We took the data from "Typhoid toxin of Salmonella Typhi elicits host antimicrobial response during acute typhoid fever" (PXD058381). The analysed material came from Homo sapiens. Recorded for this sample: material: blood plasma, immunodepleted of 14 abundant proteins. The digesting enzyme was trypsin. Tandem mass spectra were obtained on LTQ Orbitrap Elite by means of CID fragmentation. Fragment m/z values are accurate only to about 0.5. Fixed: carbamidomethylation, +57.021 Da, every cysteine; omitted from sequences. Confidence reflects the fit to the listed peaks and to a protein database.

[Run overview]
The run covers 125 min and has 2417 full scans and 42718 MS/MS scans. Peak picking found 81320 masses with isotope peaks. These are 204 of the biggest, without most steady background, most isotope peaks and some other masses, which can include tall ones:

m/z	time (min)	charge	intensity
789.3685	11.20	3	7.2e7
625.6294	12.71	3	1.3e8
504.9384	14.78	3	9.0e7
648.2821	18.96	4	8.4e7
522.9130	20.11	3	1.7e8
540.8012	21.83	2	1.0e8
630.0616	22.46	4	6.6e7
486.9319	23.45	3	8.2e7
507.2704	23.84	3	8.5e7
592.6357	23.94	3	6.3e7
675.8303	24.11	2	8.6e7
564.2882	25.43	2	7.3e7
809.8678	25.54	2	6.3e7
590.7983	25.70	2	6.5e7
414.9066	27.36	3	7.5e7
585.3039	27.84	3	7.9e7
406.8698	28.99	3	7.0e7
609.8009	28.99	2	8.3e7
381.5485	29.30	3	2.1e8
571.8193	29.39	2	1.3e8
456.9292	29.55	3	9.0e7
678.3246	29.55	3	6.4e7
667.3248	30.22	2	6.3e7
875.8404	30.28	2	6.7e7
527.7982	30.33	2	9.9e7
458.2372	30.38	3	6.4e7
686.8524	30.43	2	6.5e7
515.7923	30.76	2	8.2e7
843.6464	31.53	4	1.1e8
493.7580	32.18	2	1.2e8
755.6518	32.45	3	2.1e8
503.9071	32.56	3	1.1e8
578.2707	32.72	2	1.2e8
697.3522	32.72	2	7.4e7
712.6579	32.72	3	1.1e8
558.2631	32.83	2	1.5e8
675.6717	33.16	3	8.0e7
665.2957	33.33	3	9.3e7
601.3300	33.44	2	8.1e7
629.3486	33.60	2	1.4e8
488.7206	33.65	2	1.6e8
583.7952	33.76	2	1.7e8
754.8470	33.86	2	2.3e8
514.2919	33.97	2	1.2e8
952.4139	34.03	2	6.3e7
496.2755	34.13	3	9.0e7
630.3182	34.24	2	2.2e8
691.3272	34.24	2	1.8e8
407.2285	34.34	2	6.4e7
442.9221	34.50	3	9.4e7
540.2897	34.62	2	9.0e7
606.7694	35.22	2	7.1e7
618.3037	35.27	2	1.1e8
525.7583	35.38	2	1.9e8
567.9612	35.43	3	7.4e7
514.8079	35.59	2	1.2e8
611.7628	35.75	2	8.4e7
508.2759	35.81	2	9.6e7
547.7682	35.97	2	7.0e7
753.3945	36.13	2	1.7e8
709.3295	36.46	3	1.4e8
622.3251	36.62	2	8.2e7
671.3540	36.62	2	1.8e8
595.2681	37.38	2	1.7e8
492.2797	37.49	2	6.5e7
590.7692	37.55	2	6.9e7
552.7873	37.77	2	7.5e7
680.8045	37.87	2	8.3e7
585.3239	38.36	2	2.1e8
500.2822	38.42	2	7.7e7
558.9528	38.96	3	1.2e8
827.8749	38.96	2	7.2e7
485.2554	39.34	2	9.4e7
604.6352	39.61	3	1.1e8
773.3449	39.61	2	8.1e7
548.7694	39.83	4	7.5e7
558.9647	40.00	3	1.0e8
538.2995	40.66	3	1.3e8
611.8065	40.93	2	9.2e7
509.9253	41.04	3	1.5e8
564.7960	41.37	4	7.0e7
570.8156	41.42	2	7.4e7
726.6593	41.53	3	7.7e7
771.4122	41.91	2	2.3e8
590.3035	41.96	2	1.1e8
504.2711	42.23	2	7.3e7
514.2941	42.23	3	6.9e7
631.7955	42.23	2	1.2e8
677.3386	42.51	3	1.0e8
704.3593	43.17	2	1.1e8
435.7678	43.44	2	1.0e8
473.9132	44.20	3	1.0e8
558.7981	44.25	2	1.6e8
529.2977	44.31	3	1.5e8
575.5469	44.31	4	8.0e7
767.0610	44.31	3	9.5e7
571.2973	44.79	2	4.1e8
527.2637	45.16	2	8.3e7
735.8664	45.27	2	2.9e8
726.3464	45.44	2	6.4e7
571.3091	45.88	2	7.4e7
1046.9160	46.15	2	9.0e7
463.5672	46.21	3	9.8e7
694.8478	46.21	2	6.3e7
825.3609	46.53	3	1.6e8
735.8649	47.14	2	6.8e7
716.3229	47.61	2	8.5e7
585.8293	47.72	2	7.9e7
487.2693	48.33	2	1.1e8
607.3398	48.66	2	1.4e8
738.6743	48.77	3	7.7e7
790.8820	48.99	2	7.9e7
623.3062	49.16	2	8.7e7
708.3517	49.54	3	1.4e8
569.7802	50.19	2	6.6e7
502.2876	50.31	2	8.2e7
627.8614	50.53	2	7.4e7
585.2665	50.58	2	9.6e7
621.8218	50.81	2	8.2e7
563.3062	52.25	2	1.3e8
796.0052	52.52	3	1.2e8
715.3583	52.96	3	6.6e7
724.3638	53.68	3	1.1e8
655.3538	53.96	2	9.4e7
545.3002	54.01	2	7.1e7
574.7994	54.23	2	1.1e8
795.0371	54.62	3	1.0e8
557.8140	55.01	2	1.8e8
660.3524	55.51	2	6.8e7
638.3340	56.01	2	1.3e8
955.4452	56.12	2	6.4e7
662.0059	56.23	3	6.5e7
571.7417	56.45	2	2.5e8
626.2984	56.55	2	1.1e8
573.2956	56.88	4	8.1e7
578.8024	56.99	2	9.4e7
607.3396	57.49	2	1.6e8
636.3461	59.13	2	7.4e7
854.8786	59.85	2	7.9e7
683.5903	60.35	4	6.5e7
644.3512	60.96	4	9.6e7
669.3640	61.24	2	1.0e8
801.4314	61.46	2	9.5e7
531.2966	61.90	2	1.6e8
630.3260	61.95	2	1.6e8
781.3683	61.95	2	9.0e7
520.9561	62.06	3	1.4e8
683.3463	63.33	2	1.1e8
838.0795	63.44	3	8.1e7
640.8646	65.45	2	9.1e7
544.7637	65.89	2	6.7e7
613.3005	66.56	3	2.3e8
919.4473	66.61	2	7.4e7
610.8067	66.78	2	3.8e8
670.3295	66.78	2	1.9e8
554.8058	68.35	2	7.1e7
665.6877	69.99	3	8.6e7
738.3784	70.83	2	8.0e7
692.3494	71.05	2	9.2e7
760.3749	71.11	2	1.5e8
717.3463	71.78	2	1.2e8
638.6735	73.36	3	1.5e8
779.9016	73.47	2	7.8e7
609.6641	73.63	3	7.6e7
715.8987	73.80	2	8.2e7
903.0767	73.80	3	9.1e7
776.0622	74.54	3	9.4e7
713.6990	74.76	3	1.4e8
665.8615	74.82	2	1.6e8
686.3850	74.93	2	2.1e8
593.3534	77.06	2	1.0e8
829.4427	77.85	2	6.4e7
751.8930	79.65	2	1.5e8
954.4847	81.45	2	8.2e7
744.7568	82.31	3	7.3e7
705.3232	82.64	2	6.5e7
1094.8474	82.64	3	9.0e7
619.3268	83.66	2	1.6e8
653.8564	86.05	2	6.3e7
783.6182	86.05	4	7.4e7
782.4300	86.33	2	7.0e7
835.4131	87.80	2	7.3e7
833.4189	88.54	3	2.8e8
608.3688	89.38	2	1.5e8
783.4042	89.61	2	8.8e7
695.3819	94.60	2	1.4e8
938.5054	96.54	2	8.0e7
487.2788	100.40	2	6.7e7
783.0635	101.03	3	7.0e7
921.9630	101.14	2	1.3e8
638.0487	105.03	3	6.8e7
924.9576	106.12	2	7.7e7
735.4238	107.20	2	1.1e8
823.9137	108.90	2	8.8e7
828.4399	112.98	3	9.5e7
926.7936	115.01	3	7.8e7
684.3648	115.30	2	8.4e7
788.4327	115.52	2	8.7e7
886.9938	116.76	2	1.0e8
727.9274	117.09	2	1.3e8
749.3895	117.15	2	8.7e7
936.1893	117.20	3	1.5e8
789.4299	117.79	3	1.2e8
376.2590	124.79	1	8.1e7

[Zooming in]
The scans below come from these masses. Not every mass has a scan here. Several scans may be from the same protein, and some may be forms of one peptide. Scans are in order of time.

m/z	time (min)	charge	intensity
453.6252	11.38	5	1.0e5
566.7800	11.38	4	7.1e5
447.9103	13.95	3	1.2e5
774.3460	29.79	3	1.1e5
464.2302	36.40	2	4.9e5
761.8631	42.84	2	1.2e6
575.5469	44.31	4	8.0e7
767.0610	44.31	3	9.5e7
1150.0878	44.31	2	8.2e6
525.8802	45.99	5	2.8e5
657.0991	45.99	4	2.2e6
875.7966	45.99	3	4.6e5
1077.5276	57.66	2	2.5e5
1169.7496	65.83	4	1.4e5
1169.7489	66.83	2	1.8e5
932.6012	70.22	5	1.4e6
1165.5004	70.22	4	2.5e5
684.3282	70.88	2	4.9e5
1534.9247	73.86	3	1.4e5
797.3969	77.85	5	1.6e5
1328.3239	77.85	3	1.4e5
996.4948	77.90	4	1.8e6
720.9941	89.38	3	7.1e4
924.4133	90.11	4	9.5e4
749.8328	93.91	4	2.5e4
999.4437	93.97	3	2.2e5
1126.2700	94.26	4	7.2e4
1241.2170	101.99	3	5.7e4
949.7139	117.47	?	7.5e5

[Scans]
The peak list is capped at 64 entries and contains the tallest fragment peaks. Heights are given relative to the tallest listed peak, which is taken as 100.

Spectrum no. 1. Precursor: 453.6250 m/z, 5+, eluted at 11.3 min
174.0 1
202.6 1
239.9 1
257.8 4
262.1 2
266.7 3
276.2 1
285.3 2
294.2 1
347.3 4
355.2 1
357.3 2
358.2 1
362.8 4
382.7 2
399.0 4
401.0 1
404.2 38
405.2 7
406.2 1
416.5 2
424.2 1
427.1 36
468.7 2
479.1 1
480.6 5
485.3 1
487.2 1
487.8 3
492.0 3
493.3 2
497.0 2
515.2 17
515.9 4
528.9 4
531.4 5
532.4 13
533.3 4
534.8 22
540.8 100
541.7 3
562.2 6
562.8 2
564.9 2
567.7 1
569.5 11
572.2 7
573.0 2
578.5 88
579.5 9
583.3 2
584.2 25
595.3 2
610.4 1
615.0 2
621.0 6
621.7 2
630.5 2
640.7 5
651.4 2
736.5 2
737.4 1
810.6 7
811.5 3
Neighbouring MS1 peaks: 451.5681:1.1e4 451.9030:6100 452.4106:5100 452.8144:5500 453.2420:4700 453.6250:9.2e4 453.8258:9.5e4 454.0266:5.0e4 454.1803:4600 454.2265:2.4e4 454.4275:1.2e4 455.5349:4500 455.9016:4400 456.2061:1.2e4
Plausible peptides:
1) CTTNKLSEKHEGSFIQGAEK - very strong
Protein: Complement component C6 (C6, P13671)
Ion assignments:
262.1	b2
266.7	y5++
347.3	y3
404.2	y4
405.2	y4 iso1
515.2	y5-NH3
532.4	y5
534.8	b14-H2O+++
540.8	b14+++
578.5	b15+++
810.6	b14++

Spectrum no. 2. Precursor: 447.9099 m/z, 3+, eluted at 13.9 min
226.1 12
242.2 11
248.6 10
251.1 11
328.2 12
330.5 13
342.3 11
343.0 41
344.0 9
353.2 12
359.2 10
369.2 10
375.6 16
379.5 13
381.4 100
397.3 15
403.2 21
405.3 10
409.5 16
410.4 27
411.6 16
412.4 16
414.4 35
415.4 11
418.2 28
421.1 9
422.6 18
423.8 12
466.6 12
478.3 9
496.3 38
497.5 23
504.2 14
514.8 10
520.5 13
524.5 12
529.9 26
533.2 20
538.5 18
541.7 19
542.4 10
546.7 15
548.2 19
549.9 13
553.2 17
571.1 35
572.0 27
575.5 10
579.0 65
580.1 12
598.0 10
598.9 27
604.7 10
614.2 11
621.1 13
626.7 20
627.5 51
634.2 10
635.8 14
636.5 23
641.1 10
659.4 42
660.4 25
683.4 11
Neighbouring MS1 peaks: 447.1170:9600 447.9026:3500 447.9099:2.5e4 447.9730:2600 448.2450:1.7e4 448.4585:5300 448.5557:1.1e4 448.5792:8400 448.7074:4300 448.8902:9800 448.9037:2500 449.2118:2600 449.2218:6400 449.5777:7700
Plausible peptides:
1) AETGD(-18.01)KVYVHLK - moderate
2) AET(-18.01)GDKVYVHLK - very weak
3) AE(-18.01)TGDKVYVHLK - very weak
Protein: Ceruloplasmin (CP, P00450)
Ion assignments under the best match:
359.2	b4
381.4	y10+++
397.3	y3
496.3	y4
571.1	y10++
659.4	y5
683.4	b7

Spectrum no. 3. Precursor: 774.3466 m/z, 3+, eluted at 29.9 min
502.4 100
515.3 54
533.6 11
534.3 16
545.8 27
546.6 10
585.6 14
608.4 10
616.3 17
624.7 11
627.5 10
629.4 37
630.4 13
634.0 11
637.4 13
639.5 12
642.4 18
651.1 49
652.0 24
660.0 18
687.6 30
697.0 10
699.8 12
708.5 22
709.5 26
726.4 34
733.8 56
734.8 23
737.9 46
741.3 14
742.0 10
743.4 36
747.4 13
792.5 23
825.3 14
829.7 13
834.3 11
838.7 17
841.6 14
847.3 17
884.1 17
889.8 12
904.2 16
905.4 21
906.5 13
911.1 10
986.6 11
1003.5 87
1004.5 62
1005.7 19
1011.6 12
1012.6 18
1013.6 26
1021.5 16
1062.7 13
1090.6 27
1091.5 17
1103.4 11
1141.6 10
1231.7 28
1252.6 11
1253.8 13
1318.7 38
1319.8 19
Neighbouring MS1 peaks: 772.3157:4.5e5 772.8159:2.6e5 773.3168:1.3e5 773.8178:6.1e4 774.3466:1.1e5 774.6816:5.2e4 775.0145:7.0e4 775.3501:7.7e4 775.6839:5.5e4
Plausible peptides:
1) FNKNNEGTYYSPNYNPQS(+27.99)R - strong
Protein: Ceruloplasmin (CP, P00450)
Ion assignments:
502.4	y8++
515.3	y4
545.8	y9++
616.3	b10++
627.5	y10++
629.4	y5
630.4	y5 iso1
651.1	b11-H2O++
660.0	b11++
708.5	b12++
747.4	b6
792.5	y6
904.2	b15++
905.4	b8
906.5	y7
986.6	y8-NH3
1003.5	y8
1004.5	y8 iso1
1090.6	y9
1091.5	y9 iso1
1231.7	b10
1318.7	b11
1319.8	b11 iso1

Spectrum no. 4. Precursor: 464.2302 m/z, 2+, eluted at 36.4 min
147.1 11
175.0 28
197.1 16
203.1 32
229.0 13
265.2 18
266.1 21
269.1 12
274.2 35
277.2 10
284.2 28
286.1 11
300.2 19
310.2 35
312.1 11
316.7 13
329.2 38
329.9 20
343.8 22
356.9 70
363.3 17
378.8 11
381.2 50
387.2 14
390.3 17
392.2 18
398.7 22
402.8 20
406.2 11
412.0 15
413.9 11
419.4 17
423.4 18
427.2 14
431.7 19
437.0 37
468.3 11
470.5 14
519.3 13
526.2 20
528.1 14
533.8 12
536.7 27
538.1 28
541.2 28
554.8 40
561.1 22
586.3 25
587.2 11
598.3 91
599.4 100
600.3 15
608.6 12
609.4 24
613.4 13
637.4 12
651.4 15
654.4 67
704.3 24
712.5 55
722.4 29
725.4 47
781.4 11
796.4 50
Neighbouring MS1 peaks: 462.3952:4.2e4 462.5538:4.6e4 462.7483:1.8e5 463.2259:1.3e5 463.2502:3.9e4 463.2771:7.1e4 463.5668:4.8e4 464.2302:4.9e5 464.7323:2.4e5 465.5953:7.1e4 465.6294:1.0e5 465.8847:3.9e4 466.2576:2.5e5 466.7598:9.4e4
Plausible peptides:
1) MAALCPHK - very strong
Protein: Monocyte differentiation antigen CD14 (CD14, P08571)
Ion assignments:
147.1	y1
175.0	a2
203.1	b2
266.1	y2-H2O
274.2	b3
284.2	y2
363.3	y6++ or y3-H2O
381.2	y3
387.2	b4
398.7	y7++
541.2	y4
654.4	y5
725.4	y6
781.4	b7
796.4	y7

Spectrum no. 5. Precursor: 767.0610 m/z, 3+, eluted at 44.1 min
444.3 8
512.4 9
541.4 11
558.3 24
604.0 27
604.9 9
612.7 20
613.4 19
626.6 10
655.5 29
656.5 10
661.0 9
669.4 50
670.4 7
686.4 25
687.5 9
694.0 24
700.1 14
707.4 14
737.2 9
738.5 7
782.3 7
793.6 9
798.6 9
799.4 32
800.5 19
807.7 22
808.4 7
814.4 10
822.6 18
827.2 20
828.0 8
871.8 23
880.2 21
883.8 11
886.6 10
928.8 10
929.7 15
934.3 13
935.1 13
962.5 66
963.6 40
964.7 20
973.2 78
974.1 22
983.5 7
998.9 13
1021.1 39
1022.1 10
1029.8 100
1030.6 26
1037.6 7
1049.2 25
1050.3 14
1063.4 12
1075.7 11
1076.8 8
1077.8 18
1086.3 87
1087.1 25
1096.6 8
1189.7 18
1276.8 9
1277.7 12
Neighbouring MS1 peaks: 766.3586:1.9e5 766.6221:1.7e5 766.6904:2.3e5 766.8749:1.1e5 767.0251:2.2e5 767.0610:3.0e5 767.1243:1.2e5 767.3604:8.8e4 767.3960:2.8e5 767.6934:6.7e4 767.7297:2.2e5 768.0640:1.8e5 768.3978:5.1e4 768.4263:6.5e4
Plausible peptides:
1) KLISVDTEHSNIYLQNGPDR - very strong
Protein: Ceruloplasmin (CP, P00450)
Ion assignments:
444.3	y4
512.4	b9++
541.4	b5
558.3	y5
604.0	b11-H2O++
669.4	b12++
686.4	y6
687.5	y6 iso1
707.4	y12++
782.3	y7-NH3
798.6	b14-H2O++
799.4	y7
800.5	y7 iso1
807.7	b14++
822.6	y14++
871.8	b15++
880.2	y15++
886.6	b8
928.8	b16++
929.7	y16++
962.5	y8
963.6	y8 iso1
973.2	y17++
1029.8	y18++
1063.4	b19++
1075.7	y9
1076.8	y9 iso1
1086.3	y19++
1189.7	y10
1276.8	y11

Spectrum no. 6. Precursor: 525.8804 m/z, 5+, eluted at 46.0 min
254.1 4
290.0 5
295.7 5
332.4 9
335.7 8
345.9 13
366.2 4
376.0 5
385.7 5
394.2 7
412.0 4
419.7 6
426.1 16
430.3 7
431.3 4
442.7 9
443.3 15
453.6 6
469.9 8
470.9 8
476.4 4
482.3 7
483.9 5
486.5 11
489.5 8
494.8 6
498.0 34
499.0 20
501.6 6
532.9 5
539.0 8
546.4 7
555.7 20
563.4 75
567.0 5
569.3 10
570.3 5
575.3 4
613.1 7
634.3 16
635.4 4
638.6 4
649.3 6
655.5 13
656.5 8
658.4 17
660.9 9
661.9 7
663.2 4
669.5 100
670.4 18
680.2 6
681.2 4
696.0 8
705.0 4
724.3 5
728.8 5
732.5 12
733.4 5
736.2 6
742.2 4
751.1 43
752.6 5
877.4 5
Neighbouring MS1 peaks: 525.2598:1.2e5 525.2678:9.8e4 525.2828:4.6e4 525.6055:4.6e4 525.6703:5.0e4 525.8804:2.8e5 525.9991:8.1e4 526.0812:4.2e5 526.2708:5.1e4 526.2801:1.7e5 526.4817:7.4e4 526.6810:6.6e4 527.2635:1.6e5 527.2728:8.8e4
Plausible peptides:
1) KLISVDTEHSNIYLQNGPDRIGR - strong
Protein: Ceruloplasmin (CP, P00450)
Ion assignments:
555.7	b10++
563.4	y10++
669.5	b12++
751.1	b13++

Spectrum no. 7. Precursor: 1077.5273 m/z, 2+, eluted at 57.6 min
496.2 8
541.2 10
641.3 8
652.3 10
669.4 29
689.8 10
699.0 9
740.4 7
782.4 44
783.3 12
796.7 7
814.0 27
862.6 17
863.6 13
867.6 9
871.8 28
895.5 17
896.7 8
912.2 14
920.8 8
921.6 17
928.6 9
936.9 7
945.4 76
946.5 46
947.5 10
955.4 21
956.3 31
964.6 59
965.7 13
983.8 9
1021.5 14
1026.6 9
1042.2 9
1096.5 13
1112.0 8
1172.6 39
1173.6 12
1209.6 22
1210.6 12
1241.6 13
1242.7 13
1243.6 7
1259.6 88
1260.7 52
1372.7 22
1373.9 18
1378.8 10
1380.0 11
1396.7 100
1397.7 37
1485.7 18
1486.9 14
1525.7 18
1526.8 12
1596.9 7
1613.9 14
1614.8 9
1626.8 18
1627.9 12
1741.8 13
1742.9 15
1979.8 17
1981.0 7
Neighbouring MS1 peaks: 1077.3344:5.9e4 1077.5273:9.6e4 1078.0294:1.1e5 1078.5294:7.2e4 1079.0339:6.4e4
Plausible peptides:
1) LISVDTEHSNIYLQN(-17.03)GPDR - moderate
Protein: Ceruloplasmin (CP, P00450), if the peptide is right
Ion assignments:
541.2	y5
652.3	y6-NH3
669.4	y6
699.0	y12++
740.4	b7-H2O
782.4	y7
783.3	y7 iso1
814.0	y14++
862.6	y15-H2O++
867.6	a8
895.5	b8
896.7	b8 iso1
912.2	y16-H2O++
920.8	y16++
945.4	y8
946.5	y8 iso1
964.6	y17++
1096.5	b10
1172.6	y10
1173.6	y10 iso1
1209.6	b11
1210.6	b11 iso1
1241.6	y11-H2O
1242.7	y11-NH3
1243.6	y11-NH3 iso1
1259.6	y11
1260.7	y11 iso1
1372.7	b12
1373.9	b12 iso1
1396.7	y12
1397.7	y12 iso1
1485.7	b13
1486.9	b13 iso1
1525.7	y13
1526.8	y13 iso1
1596.9	b14-NH3
1613.9	b14
1614.8	b14 iso1
1626.8	y14
1627.9	y14 iso1
1741.8	y15
1742.9	y15 iso1
1979.8	b18

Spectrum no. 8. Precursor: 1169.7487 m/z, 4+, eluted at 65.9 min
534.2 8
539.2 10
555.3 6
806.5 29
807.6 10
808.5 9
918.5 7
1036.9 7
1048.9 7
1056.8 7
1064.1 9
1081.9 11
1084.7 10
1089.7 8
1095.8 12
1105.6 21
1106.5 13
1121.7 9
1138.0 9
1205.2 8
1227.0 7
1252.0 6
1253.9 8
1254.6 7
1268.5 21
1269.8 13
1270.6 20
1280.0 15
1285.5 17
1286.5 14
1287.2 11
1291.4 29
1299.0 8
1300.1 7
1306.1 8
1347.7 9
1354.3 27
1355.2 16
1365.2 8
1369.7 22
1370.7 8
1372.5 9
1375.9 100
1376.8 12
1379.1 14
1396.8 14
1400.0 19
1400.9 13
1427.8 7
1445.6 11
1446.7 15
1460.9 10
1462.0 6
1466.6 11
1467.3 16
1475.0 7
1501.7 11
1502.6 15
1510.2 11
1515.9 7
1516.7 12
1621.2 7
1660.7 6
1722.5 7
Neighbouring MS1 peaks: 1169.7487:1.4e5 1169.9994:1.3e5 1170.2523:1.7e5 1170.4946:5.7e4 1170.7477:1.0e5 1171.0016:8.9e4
Plausible peptides:
1) MFTTAPDQVDKEDEDFQESNKM(+15.99)HSMNGFMYGNQPGLTMCK picked at isotope +1 - moderate
2) MFTTAPDQVDKEDEDFQESNKMHSM(+15.99)NGFMYGNQPGLTMCK picked at isotope +1 - very weak
3) MFTTAPDQVDKEDEDFQESNKMHSMNGFM(+15.99)YGNQPGLTMCK picked at isotope +1 - very weak
Protein: Ceruloplasmin (CP, P00450)
Ion assignments under the best match:
539.2	y4
806.5	y7
807.6	y7 iso1
1036.9	y18++
1064.1	b18++
1105.6	y10
1268.5	y11
1466.6	y38+++

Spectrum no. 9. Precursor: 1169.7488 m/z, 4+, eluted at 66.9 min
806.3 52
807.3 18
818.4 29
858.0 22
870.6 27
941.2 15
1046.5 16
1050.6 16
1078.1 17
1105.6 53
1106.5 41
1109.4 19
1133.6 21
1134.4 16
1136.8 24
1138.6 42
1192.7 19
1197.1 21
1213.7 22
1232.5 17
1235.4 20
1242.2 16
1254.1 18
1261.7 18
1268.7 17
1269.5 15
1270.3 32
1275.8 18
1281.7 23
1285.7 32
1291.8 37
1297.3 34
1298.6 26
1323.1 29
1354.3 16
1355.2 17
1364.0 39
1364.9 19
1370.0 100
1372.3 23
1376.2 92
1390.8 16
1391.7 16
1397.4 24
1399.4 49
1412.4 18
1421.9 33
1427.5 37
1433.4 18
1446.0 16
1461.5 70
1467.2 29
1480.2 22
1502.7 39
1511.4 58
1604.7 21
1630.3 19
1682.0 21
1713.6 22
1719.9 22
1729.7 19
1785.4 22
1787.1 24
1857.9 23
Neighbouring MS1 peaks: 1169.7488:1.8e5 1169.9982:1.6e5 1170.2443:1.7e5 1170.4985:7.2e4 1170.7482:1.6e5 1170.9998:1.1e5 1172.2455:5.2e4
Plausible peptides:
1) MFTTAPDQVDKEDEDFQESNKM(+15.99)HSMNGFMYGNQPGLTMCK picked at isotope +1 - very weak
2) MFTTAPDQVDKEDEDFQESNKMHSM(+15.99)NGFMYGNQPGLTMCK picked at isotope +1 - very weak
3) MFTTAPDQVDKEDEDFQESNKMHSMNGFM(+15.99)YGNQPGLTMCK picked at isotope +1 - very weak
Protein: Ceruloplasmin (CP, P00450), if the peptide is right
Ion assignments under the best match:
806.3	y7
807.3	y7 iso1
1105.6	y10
1136.8	b29+++
1268.7	y11
1269.5	y11 iso1
1323.1	b34+++
1399.4	y12 or y36+++
1785.4	y30++

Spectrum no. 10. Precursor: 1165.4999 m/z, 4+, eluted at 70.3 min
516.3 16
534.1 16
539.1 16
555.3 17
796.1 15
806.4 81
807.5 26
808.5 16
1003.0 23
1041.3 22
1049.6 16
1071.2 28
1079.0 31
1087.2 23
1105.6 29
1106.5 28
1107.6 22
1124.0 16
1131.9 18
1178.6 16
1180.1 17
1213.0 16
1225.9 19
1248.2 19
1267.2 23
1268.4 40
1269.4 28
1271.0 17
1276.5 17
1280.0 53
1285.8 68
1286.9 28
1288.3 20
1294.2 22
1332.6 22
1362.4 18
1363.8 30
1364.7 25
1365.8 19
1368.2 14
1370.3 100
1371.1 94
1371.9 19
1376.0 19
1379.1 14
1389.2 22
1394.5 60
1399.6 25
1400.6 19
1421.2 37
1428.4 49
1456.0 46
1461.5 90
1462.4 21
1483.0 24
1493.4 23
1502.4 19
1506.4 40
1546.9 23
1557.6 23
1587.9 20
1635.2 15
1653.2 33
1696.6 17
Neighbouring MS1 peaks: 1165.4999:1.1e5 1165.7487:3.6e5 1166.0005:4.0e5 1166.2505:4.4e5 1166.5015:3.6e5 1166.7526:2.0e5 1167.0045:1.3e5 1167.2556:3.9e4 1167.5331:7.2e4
Plausible peptides:
1) MFTTAPDQVDKEDEDFQESNKMHSMNGFMYGNQPGLTMCK - strong
Protein: Ceruloplasmin (CP, P00450)
Ion assignments:
806.4	y7
807.5	y7 iso1
1105.6	y10
1267.2	y22++
1294.2	b22++
1363.8	b12
1364.7	b12 iso1
1370.3	y35+++
1399.6	y12
1400.6	y12 iso1
1557.6	b27++
1696.6	b29++

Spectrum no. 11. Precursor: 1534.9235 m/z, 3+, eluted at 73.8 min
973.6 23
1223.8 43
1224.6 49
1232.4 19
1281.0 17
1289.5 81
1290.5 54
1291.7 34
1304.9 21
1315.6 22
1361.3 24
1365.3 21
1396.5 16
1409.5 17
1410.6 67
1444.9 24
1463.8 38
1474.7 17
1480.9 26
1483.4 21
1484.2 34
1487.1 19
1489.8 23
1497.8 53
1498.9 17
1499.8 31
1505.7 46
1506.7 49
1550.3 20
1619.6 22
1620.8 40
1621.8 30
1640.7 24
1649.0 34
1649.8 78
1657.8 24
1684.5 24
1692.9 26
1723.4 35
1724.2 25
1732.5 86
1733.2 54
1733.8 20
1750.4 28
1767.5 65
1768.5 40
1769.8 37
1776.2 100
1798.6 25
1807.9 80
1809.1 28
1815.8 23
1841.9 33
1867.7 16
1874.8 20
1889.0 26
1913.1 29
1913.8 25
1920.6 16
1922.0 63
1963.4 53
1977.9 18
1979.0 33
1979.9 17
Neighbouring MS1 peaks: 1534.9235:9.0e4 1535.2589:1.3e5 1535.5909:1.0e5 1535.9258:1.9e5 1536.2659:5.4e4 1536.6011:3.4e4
Plausible peptides:
1) QSGSECICMSPEEDCSHHSEDLCVFDTDSN(+0.98)DYFTSPACK - very weak
2) QSGSECICMSPEEDCSHHSEDLCVFDTDSNDYFTSPACK picked at isotope +1 - very weak
Protein: Complement component C6 (C6, P13671), if the peptide is right
Ion assignments under the best match:
973.6	y8
1232.4	b21++
1304.9	y22++
1506.7	y13
1619.6	y27++
1732.5	y29++
1776.2	y30++
1815.8	b31++
1867.7	y16
1977.9	y33++

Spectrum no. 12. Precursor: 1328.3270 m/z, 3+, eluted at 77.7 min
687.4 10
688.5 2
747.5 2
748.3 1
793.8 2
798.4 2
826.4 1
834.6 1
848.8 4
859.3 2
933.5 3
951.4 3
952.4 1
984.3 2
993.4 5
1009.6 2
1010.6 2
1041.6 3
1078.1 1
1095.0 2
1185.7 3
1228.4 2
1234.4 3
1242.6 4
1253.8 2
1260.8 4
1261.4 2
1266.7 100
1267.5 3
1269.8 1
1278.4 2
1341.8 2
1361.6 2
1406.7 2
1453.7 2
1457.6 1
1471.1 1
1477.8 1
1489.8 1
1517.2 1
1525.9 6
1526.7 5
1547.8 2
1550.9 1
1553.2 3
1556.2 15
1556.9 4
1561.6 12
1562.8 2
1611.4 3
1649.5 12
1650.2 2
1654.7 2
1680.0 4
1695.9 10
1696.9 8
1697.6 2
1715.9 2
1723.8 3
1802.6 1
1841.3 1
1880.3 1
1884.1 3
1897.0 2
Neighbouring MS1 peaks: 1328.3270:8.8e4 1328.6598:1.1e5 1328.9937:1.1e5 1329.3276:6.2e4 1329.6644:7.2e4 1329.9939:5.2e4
Plausible peptides:
1) SVPPSASHVAPTETFTYEWTVPKEVGPTNADPVCLAK - strong
Protein: Ceruloplasmin (CP, P00450)
Ion assignments:
687.4	y6
688.5	y6 iso1
933.5	b10
1041.6	y19++
1185.7	y11
1260.8	b13
1266.7	y35+++
1453.7	y14-NH3
1525.9	y27++
1556.2	b29++
1561.6	y28++
1695.9	y16
1696.9	y16 iso1

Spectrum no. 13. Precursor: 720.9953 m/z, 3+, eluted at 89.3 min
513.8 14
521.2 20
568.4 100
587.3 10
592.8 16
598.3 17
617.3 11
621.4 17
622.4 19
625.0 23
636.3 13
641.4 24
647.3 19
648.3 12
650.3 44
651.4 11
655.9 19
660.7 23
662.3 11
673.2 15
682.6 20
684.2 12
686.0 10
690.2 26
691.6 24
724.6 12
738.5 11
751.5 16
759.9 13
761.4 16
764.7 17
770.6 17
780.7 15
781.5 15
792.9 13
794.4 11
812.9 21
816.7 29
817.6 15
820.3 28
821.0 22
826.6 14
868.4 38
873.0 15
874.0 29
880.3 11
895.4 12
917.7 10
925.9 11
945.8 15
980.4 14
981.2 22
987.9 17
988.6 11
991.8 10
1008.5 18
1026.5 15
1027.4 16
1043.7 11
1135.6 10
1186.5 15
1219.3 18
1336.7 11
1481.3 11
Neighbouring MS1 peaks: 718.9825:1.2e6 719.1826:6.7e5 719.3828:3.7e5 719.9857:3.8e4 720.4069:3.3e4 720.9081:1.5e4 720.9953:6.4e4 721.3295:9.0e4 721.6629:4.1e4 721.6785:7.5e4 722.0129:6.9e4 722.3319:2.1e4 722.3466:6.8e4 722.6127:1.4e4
Plausible peptides:
1) SVNGYTFGSLPGLSMCAEDR - very strong
Protein: Ceruloplasmin (CP, P00450)
Ion assignments:
513.8	b10++
521.2	b5
568.4	y10++
622.4	b6
625.0	y11++
647.3	b13++
650.3	y5
651.4	y5 iso1
770.6	y14++
781.5	y6
868.4	y7
895.4	b9-H2O
987.9	y18++
1026.5	b10
1135.6	y10

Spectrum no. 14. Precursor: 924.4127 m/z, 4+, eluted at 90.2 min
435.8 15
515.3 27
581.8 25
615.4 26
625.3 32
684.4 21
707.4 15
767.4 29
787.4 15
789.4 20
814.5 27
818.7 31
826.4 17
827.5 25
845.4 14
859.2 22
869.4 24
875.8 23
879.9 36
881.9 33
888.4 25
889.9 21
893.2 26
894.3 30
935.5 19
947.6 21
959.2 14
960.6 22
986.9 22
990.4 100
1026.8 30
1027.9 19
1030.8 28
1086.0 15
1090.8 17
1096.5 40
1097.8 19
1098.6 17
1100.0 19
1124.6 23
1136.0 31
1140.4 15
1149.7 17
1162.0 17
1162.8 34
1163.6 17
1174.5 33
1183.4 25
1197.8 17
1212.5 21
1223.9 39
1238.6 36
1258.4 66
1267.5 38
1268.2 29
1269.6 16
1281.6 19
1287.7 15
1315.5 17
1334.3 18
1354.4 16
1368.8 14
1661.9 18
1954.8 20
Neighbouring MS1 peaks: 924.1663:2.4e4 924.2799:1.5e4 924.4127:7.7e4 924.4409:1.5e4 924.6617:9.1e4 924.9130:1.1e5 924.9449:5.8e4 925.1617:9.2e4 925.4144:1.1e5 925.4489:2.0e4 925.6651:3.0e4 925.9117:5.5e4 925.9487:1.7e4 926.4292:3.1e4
Plausible peptides:
1) ADDKVYPGEQYTYMLLATEEQSPGEGDGN(+0.98)CVTR - moderate
Protein: Ceruloplasmin (CP, P00450), if the peptide is right
Ion assignments:
581.8	y11++
625.3	y12++
684.4	b12++
707.4	y6
789.4	b7
818.7	y15++
935.5	b16-H2O++
990.4	y9-H2O
1030.8	b18++
1086.0	b19-H2O++
1162.8	y11
1223.9	b21++
1238.6	a11
1267.5	b22++
1287.7	y23-H2O++
1315.5	b23++

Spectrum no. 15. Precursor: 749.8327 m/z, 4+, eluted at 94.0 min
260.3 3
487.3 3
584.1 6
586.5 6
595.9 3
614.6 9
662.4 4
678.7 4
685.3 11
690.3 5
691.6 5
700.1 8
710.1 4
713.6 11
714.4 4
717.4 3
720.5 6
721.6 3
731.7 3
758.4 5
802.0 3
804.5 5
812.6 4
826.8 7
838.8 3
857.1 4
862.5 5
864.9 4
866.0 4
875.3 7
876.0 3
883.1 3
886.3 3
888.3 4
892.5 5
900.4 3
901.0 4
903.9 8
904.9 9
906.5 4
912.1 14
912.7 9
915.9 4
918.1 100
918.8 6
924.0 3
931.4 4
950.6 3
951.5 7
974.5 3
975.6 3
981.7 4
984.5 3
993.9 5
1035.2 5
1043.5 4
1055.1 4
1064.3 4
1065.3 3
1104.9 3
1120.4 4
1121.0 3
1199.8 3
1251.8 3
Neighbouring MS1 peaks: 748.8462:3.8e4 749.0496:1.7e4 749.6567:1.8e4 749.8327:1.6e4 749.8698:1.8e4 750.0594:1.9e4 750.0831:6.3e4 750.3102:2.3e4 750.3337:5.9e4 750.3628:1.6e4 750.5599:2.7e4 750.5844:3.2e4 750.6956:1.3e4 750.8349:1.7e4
Plausible peptides:
1) CPINCLLGDFGPWSDCDPCIEKQSK - strong
Protein: Complement component C6 (C6, P13671)
Ion assignments:
758.4	b6
892.5	y7
903.9	y15++
1043.5	b9

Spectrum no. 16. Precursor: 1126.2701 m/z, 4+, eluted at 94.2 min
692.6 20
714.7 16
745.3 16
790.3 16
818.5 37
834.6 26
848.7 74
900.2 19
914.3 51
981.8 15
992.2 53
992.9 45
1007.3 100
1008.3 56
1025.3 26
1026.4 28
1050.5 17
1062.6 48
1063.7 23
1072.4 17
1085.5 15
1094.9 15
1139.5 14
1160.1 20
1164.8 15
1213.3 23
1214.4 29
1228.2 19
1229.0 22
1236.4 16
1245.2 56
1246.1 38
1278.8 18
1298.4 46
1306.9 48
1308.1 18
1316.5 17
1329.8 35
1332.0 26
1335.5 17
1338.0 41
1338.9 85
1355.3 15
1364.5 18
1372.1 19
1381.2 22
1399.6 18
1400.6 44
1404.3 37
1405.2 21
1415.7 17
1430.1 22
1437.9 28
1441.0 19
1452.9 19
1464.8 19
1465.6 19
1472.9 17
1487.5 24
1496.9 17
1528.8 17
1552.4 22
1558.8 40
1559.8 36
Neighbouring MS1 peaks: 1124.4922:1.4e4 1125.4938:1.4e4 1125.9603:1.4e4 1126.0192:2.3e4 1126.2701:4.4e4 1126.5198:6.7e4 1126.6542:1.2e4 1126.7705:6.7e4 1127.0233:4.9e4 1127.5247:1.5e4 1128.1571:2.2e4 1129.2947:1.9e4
Plausible peptides:
1) RDTANLFPQTSLTLHMWPDTEGTFNVECLTTDHYTGGM(+15.99)K picked at isotope +1 - very weak
Protein: Ceruloplasmin (CP, P00450), if the peptide is right
Ion assignments:
818.5	b7
848.7	b15++
914.3	b16++
1007.3	b17++ or y9-H2O
1025.3	y9
1026.4	b9-NH3
1139.5	y20++
1228.2	b21++
1245.2	y22++
1306.9	b23++
1338.0	y23++
1399.6	y12
1437.9	b25++
1487.5	b26++
1528.8	y26++ or y13
1558.8	b14
1559.8	b14 iso1

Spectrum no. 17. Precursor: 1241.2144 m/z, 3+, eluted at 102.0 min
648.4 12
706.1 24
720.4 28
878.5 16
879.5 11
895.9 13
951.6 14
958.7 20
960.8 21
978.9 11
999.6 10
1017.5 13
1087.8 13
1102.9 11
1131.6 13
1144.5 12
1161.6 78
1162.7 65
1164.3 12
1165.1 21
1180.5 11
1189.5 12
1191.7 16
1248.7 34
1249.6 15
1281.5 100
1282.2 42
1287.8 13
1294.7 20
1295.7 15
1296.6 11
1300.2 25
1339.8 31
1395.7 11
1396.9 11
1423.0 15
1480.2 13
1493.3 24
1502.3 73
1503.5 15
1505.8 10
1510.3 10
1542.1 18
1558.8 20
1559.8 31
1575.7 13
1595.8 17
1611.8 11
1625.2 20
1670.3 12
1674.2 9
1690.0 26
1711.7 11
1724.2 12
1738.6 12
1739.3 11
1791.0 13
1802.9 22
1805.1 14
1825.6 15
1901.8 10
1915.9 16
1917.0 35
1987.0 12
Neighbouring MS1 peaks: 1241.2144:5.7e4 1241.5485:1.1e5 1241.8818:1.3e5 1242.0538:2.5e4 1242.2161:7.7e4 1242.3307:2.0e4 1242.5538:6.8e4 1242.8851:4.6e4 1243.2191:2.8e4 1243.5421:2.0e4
Plausible peptides:
1) (+27.99)-ADDKVYPGEQYTYMLLATEEQSPGEGDGNCVTR - moderate
2) ADDK(+27.99)VYPGEQYTYMLLATEEQSPGEGDGNCVTR - very weak
Protein: Ceruloplasmin (CP, P00450)
Ion assignments under the best match:
720.4	b6
878.5	y8
879.5	y8 iso1
958.7	b16++
960.8	y18++
1131.6	b10
1144.5	y11-NH3
1161.6	y11
1162.7	y11 iso1
1164.3	y21++
1248.7	y12
1249.6	y12 iso1
1281.5	b22++
1294.7	b11
1295.7	b11 iso1
1395.7	b12
1423.0	b25++
1505.8	y14
1558.8	b13
1674.2	b30++
1724.2	b31++
1802.9	b15
1915.9	b16
1987.0	b17

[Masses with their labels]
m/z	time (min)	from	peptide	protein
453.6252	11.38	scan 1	CTTNKLSEKHEGSFIQGAEK	C6
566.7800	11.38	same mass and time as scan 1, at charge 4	CTTNKLSEKHEGSFIQGAEK	C6
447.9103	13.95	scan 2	AETGD(-18.01)KVYVHLK (site uncertain)	CP
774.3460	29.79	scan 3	FNKNNEGTYYSPNYNPQS(+27.99)R	CP
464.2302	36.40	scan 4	MAALCPHK	CD14
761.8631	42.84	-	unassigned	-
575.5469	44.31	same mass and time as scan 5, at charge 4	KLISVDTEHSNIYLQNGPDR	CP
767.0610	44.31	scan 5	KLISVDTEHSNIYLQNGPDR	CP
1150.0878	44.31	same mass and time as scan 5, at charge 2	KLISVDTEHSNIYLQNGPDR	CP
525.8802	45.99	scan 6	KLISVDTEHSNIYLQNGPDRIGR	CP
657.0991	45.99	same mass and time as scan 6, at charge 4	KLISVDTEHSNIYLQNGPDRIGR	CP
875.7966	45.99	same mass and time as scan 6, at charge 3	KLISVDTEHSNIYLQNGPDRIGR	CP
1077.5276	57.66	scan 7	LISVDTEHSNIYLQN(-17.03)GPDR (uncertain)	CP, if the peptide is right
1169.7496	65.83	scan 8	MFTTAPDQVDKEDEDFQESNKM(+15.99)HSMNGFMYGNQPGLTMCK picked at isotope +1 (site uncertain)	CP
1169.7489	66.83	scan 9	MFTTAPDQVDKEDEDFQESNKM(+15.99)HSMNGFMYGNQPGLTMCK picked at isotope +1 (only a guess)	CP, if the peptide is right
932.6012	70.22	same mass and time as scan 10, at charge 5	MFTTAPDQVDKEDEDFQESNKMHSMNGFMYGNQPGLTMCK	CP
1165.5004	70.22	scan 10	MFTTAPDQVDKEDEDFQESNKMHSMNGFMYGNQPGLTMCK	CP
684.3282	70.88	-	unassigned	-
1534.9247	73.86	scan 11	QSGSECICMSPEEDCSHHSEDLCVFDTDSN(+0.98)DYFTSPACK (only a guess)	C6, if the peptide is right
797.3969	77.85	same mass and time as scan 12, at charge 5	SVPPSASHVAPTETFTYEWTVPKEVGPTNADPVCLAK	CP
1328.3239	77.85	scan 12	SVPPSASHVAPTETFTYEWTVPKEVGPTNADPVCLAK	CP
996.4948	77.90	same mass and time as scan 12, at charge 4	SVPPSASHVAPTETFTYEWTVPKEVGPTNADPVCLAK	CP
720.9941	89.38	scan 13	SVNGYTFGSLPGLSMCAEDR	CP
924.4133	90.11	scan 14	ADDKVYPGEQYTYMLLATEEQSPGEGDGN(+0.98)CVTR (uncertain)	CP, if the peptide is right
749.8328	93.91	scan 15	CPINCLLGDFGPWSDCDPCIEKQSK	C6
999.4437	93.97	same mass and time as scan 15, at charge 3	CPINCLLGDFGPWSDCDPCIEKQSK	C6
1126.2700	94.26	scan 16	RDTANLFPQTSLTLHMWPDTEGTFNVECLTTDHYTGGM(+15.99)K picked at isotope +1 (only a guess)	CP, if the peptide is right
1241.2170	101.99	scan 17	(+27.99)-ADDKVYPGEQYTYMLLATEEQSPGEGDGNCVTR (site uncertain)	CP
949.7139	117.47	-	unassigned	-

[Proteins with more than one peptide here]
- Scans 1 and 15: 2 peptides of Complement component C6 (C6, P13671). These scans cover residues 78-102 and 420-439 of its 934 residues. Scan 11 may belong here too.
- Scans 2, 3, 5, 6, 8, 10, 12, 13 and 17: 8 peptides of Ceruloplasmin (CP, P00450). These scans cover residues 43-65, 99-110, 145-177, 261-280, 482-537 and 599-638 of its 1065 residues. Scans 7, 9, 14 and 16 may belong here too.